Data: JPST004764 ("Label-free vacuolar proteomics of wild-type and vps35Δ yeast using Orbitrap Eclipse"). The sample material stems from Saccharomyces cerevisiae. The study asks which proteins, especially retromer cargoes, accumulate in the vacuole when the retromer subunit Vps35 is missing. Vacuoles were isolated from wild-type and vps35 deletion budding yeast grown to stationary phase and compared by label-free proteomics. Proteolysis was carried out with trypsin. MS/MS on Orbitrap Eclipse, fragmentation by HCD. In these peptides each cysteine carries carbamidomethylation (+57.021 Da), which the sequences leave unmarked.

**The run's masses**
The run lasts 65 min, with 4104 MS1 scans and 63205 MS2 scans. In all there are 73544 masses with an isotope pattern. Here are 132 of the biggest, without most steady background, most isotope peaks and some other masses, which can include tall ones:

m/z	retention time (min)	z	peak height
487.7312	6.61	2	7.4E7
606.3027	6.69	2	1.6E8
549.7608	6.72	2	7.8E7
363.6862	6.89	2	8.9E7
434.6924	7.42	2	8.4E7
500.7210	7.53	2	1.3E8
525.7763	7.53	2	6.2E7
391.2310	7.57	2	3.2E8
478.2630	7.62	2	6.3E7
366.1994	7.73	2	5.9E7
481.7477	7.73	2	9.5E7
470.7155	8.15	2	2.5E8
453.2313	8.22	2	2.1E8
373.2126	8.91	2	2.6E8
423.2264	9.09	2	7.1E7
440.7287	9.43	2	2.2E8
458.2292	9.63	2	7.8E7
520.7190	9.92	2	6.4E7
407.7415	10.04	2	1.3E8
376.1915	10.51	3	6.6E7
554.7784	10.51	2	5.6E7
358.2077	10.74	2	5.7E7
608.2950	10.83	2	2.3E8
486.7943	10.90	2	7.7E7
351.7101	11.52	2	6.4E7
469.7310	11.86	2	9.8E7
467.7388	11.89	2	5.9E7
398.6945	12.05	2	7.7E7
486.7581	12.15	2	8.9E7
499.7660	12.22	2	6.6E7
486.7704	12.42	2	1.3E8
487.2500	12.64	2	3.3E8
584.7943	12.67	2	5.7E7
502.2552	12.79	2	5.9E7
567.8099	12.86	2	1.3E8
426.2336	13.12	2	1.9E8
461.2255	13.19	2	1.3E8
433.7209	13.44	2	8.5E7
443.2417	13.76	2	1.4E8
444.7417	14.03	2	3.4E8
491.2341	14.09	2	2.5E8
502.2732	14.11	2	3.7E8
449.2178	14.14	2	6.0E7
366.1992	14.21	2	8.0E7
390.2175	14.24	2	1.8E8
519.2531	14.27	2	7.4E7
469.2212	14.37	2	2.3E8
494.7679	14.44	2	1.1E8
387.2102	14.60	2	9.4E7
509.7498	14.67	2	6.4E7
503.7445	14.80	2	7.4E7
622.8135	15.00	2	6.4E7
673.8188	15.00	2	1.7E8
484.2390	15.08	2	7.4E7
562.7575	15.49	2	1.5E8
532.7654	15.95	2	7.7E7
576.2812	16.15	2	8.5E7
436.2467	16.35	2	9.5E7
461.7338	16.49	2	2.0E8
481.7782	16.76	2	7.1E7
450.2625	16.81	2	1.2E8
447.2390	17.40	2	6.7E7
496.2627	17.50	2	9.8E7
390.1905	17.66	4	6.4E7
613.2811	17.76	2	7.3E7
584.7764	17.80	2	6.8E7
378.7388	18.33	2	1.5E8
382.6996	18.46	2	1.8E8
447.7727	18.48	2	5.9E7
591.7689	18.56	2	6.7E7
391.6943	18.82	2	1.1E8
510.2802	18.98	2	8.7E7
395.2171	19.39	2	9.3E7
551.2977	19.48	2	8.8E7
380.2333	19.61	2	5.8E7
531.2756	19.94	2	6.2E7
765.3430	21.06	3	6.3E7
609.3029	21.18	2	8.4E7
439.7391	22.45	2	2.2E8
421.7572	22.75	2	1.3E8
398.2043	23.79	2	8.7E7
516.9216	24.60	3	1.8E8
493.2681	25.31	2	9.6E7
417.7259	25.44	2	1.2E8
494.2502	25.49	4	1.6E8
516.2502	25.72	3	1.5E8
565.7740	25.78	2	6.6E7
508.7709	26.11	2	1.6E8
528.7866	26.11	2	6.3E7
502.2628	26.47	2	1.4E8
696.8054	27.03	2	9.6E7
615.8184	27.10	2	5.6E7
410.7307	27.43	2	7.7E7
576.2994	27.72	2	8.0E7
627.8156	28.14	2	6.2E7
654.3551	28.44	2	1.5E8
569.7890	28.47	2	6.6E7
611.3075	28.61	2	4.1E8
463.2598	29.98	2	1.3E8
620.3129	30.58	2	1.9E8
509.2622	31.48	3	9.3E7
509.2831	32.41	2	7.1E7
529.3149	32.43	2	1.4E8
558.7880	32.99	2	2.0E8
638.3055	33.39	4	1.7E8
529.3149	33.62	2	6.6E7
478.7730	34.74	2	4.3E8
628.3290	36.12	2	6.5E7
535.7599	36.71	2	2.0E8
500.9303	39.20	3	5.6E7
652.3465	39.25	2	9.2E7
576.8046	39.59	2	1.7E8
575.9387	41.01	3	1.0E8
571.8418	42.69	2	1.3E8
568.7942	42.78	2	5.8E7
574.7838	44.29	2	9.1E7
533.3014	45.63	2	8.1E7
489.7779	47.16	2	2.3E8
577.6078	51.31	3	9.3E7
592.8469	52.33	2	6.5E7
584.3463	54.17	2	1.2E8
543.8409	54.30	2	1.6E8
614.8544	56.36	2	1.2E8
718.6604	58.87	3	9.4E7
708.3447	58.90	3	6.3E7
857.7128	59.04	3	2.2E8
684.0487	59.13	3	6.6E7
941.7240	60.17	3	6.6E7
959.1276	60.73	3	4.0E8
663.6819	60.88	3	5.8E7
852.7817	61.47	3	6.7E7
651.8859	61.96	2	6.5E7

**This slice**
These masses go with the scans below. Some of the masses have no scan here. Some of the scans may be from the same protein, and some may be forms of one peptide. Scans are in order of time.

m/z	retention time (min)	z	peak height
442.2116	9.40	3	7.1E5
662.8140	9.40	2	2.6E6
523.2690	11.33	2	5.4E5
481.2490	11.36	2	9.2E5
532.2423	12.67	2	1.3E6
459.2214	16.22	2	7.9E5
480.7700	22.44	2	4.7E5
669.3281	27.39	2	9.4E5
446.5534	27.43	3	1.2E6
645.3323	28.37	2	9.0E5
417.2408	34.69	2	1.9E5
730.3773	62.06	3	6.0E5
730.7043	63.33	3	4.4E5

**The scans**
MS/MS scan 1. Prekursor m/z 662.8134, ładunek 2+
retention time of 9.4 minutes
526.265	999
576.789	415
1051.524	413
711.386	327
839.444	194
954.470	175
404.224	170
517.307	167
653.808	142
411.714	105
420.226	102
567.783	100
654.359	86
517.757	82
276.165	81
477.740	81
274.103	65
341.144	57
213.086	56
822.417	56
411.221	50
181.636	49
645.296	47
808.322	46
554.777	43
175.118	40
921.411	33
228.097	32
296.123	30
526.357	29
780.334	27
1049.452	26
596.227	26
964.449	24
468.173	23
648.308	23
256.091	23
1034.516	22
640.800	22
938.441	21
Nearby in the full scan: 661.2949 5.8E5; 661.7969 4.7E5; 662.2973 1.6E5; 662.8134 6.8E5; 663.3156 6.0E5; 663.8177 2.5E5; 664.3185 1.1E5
Ranking:
1. GDTPDQGHLQTR (almost certain, 99%)
Annotation: y9++ = 526.265 | y10++ = 576.789 | y9 = 1051.524 | y6 = 711.386 | y7 = 839.444 | y8 = 954.470 | y3 = 404.224 | y4 = 517.307 | prec-H2O++ = 653.808 | y7-NH3++ = 411.714 | y7++ = 420.226 | y10-H2O++ = 567.783 | y9-NH3++ = 517.757 | y2 = 276.165 | y8++ = 477.740 | b3 = 274.103 | internal-PDQ = 341.144 | internal-PD = 213.086 | y7-NH3 = 822.417 | y7-H2O++ = 411.221 | b8 = 808.322 | y1 = 175.118 | b10 = 1049.452 | b6-H2O = 596.227 | b5-H2O = 468.173 | internal-PDQGHL = 648.308 | b3-H2O = 256.091

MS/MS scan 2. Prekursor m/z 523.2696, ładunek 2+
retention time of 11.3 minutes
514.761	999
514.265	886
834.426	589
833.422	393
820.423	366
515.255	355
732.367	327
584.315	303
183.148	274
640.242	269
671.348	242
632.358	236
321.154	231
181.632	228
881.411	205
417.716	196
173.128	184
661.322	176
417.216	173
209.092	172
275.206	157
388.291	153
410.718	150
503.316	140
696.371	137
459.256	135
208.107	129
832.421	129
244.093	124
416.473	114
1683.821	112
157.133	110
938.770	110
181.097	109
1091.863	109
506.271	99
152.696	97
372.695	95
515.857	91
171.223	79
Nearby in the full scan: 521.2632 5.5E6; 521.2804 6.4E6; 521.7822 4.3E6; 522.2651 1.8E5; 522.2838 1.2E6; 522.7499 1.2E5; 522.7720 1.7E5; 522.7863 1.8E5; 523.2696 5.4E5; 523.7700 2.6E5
Ranking:
1. QPGMEDLKK (almost certain, 99%)
Annotation: prec-NH3++ = 514.761 | prec-H2O++ = 514.265 | y7 = 820.423 | b6-H2O = 640.242 | y5 = 632.358 | b8-H2O = 881.411 | b2-NH3 = 209.092 | y2 = 275.206 | y3 = 388.291 | y7++ = 410.718 | y4 = 503.316 | b2-H2O = 208.107

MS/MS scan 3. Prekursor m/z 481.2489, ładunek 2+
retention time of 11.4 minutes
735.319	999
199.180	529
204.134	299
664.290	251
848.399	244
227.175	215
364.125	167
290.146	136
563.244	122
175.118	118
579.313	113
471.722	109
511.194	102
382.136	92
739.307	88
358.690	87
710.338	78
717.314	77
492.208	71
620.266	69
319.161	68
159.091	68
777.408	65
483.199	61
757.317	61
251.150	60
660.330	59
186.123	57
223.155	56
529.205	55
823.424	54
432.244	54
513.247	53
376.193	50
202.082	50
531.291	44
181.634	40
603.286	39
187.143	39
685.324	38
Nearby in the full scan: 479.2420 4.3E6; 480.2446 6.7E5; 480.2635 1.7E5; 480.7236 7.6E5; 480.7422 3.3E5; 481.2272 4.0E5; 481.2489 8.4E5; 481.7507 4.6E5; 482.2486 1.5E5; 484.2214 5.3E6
Ranking:
1. ILATASDDR (almost certain, 99%)
Annotation: y7 = 735.319 | a2 = 199.180 | y6 = 664.290 | y8 = 848.399 | b2 = 227.175 | y2 = 290.146 | y5 = 563.244 | y1 = 175.118 | y7-H2O = 717.314 | y4 = 492.208
Further peaks fit a co-eluting peptide: EDHFIDGK, charge 2, m/z 480.72; its peaks: y2 = 204.134 | y3 = 319.161 | b3 = 382.136 | y4 = 432.244 | b4 = 529.205 | y5 = 579.313 | b6 = 757.317

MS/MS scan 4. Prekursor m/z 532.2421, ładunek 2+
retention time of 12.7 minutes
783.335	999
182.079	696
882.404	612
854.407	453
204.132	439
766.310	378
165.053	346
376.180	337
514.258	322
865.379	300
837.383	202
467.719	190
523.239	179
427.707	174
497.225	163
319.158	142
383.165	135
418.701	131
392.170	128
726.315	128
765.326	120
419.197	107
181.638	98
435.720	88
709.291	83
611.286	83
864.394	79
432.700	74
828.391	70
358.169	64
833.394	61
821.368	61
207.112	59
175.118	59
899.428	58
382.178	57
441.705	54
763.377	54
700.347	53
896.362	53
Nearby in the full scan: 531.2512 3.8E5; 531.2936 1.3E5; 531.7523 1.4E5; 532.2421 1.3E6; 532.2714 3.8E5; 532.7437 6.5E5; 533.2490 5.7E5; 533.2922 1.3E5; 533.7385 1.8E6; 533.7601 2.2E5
Ranking:
1. QNRPDDGVY (almost certain, 99%)
Annotation: b7 = 783.335 | y1 = 182.079 | b8 = 882.404 | a8 = 854.407 | b7-NH3 = 766.310 | b8-NH3 = 865.379 | prec-H2O++ = 523.239 | b7-H2O++ = 383.165 | b7++ = 392.170 | b6 = 726.315 | b7-H2O = 765.326 | b6-NH3 = 709.291 | b5 = 611.286 | b8-H2O = 864.394 | b8-H2O++ = 432.700 | y7 = 821.368 | b3-NH3 = 382.178 | b8++ = 441.705

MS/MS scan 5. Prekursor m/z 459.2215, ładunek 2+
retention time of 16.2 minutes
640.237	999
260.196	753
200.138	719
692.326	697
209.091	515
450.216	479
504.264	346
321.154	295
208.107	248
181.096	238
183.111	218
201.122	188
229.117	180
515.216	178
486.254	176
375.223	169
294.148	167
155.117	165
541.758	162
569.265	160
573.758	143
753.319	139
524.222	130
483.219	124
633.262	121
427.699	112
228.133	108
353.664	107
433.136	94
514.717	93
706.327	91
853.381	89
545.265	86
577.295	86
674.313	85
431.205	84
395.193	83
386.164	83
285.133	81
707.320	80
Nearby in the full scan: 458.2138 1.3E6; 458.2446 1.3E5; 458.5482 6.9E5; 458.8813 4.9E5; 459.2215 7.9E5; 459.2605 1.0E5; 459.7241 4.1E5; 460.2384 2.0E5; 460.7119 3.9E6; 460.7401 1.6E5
Relative to scan 2, the neutral mass is about 128.10 Da lighter. Shifted by that mass: that scan's y3 to 260.196 (y2 here), y4 to 375.223 (y3 here), y5 to 504.264 (y4 here), y7 to 692.326 (y6 here).
Ranking:
1. QPGMEDLK (highly likely, 95%)
Annotation: b6-H2O = 640.237 | y2 = 260.196 | y6 = 692.326 | b2-NH3 = 209.091 | prec-H2O++ = 450.216 | y4 = 504.264 | b2-H2O = 208.107 | internal-DL-CO = 201.122 | internal-DL = 229.117 | y4-H2O = 486.254 | y3 = 375.223 | b7-H2O = 753.319 | internal-GMED = 433.136 | y6-H2O = 674.313 | y7++ = 395.193

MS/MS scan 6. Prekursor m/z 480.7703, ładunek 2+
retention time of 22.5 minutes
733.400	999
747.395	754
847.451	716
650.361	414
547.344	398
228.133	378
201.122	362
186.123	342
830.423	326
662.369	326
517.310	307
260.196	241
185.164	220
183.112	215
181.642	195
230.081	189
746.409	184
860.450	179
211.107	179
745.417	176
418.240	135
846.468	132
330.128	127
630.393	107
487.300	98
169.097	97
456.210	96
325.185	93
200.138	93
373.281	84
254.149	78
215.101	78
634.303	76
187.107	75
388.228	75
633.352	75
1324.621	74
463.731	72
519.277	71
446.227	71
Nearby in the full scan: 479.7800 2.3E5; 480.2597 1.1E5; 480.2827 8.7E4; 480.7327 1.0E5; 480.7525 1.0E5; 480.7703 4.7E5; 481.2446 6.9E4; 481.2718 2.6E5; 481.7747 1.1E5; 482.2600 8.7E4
Ranking:
1. LNADSSLIK (almost certain, 99%)
Annotation: y7 = 733.400 | y8 = 847.451 | y5 = 547.344 | b2 = 228.133 | internal-SL = 201.122 | y8-NH3 = 830.423 | y6 = 662.369 | y2 = 260.196 | internal-SL-H2O = 183.112 | b2-NH3 = 211.107 | a2 = 200.138 | y3 = 373.281

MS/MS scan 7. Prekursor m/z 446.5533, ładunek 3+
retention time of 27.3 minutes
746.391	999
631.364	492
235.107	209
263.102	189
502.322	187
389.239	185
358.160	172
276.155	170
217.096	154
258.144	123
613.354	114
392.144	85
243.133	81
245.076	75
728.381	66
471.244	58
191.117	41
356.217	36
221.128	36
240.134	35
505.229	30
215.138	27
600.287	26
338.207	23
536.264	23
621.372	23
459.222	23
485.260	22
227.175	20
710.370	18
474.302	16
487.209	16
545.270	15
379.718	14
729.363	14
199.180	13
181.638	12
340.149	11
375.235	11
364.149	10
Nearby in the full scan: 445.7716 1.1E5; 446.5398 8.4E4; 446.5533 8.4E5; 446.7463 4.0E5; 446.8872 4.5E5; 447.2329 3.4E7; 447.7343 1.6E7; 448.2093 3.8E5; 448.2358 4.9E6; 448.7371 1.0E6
Ranking:
1. TFESDHFVTVR (highly likely, 85%)
Annotation: a2 = 221.128 | y9-H2O++ = 536.264 | y5 = 621.372 | y4 = 474.302 | y9++ = 545.270 | y6++ = 379.718 | y3 = 375.235

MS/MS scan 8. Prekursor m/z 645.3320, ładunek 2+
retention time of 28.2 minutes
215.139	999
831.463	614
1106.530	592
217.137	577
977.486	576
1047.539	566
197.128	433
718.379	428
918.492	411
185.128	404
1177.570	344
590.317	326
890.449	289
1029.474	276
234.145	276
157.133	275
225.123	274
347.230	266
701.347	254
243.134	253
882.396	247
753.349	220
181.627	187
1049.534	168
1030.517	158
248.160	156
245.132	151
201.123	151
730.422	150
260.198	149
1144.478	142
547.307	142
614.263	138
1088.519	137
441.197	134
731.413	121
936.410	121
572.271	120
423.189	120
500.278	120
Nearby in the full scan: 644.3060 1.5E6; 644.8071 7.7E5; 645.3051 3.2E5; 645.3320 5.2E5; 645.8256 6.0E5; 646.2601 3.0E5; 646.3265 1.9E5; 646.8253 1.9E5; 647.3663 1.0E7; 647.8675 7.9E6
Ranking:
1. EIESLQNEISK (almost certain, 99%)
Annotation: a2 = 215.139 | y7 = 831.463 | y9 = 1047.539 | y6 = 718.379 | y8 = 918.492 | y5 = 590.317 | y2 = 234.145 | b2-H2O = 225.123 | y3 = 347.230 | y6-NH3 = 701.347 | b2 = 243.134 | y9-NH3 = 1030.517 | internal-SL = 201.123 | b4-H2O = 441.197
Further peaks fit a co-eluting peptide: LAESDDLEAVTK, charge 2, m/z 645.83; its peaks: b2 = 185.128 | y2 = 248.160 | y5 = 547.307 | y8 = 890.449 | y9 = 977.486 | y10 = 1106.530 | y11 = 1177.570

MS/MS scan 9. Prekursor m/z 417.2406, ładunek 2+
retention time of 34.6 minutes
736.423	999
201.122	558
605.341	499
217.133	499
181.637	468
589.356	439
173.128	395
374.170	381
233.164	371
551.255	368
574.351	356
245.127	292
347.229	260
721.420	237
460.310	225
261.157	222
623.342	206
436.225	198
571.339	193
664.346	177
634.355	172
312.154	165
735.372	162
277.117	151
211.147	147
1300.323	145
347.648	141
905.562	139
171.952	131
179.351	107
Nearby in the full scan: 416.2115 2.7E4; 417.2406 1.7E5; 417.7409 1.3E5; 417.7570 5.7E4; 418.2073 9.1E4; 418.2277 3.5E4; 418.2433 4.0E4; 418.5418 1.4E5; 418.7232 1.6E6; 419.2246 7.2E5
Ranking:
1. PFEISIK (highly likely, 95%)
Annotation: y6 = 736.423 | a2 = 217.133 | y5 = 589.356 | b3 = 374.170 | b2 = 245.127 | y3 = 347.229 | y4 = 460.310 | y5-H2O = 571.339

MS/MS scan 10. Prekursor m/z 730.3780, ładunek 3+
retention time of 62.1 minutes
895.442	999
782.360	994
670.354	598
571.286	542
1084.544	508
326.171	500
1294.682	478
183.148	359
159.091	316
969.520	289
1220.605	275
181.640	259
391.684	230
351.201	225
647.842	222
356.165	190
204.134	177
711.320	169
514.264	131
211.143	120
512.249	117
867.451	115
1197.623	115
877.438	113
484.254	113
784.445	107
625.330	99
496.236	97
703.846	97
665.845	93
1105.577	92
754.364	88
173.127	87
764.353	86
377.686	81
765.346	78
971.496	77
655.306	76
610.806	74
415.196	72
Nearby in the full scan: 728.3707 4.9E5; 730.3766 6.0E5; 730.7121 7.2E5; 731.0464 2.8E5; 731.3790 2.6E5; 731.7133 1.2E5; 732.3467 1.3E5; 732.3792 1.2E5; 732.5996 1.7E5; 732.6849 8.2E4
Ranking:
1. CVVHTNALPIDWLVGYFGK (almost certain, 99%)
Annotation: b8 = 895.442 | b7 = 782.360 | y6 = 670.354 | y5 = 571.286 | y9 = 1084.544 | internal-PID = 326.171 | y11 = 1294.682 | internal-LP-CO = 183.148 | immonium W = 159.091 | y8 = 969.520 | b11 = 1220.605 | b7++ = 391.684 | y3 = 351.201 | y11++ = 647.842 | b6++ = 356.165 | y2 = 204.134 | b6 = 711.320 | y4 = 514.264 | internal-LP = 211.143 | internal-PIDW = 512.249 | a8 = 867.451 | y10 = 1197.623 | b8-H2O = 877.438 | internal-PIDWL = 625.330 | b4 = 496.236 | b12++ = 703.846 | b10 = 1105.577 | a7 = 754.364 | b7-H2O = 764.353 | b11++ = 610.806 | internal-IDW = 415.196

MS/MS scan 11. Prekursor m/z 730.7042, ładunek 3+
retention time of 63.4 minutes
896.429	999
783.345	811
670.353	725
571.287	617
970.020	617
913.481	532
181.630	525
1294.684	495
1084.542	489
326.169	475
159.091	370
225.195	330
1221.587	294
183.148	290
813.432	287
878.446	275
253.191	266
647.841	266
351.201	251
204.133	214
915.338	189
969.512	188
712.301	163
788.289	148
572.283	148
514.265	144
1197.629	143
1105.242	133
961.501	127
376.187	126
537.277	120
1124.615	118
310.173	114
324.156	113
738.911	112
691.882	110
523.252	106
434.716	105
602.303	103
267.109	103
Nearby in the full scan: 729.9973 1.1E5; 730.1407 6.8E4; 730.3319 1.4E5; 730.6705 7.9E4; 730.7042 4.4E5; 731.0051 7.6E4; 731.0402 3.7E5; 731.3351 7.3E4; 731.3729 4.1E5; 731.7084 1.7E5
Compared with scan 10, this peptide measures about 0.98 Da heavier. Shared peaks include that scan's y4, y5, y6, y8, y9, y10, y11 and y11++. Shifted by that mass: that scan's b6 to 712.301, b7 to 783.345, b8 to 896.429, b11 to 1221.587.
Ranking:
1. CVVHTN(deam)ALPIDWLVGYFGK (highly likely, 95%)
Annotation: b8 = 896.429 | b7 = 783.345 | y6 = 670.353 | y5 = 571.287 | y11 = 1294.684 | y9 = 1084.542 | internal-PID = 326.169 | immonium W = 159.091 | b11 = 1221.587 | y11++ = 647.841 | y3 = 351.201 | y2 = 204.133 | y8 = 969.512 | b6 = 712.301 | y4 = 514.265 | y10 = 1197.629 | b11-H2O++ = 602.303

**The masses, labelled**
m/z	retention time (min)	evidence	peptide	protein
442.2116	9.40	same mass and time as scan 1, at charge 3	GDTPDQGHLQTR	CHC1
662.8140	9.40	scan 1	GDTPDQGHLQTR	CHC1
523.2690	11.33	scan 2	QPGMEDLKK	FMP16
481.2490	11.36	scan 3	ILATASDDR	UTP15
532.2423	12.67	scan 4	QNRPDDGVY	FMP16
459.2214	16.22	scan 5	QPGMEDLK	FMP16
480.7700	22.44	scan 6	LNADSSLIK	YEL043W
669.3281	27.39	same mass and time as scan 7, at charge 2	TFESDHFVTVR	CHC1
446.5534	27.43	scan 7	TFESDHFVTVR	CHC1
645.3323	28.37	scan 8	EIESLQNEISK	YEL043W
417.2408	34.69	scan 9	PFEISIK	CHC1 (or a close relative)
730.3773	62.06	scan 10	CVVHTNALPIDWLVGYFGK	CHC1
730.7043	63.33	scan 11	CVVHTN(deam)ALPIDWLVGYFGK	CHC1

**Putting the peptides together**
- Scans 1, 7, 9, 10 and 11: 4 peptides of Clathrin heavy chain (CHC1, P22137). These scans cover residues 30-40, 578-589, 645-663 and 1603-1609 of its 1653 residues. 1 of the peptides could also come from a close relative.
- Scans 2, 4 and 5: 3 peptides of Protein FMP16, mitochondrial (FMP16, Q12497). These scans cover residues 68-76 and 85-93 of its 93 residues.
- Scans 6 and 8: 2 peptides of Uncharacterized protein YEL043W (YEL043W, P32618). These scans cover residues 350-360 and 425-433 of its 956 residues.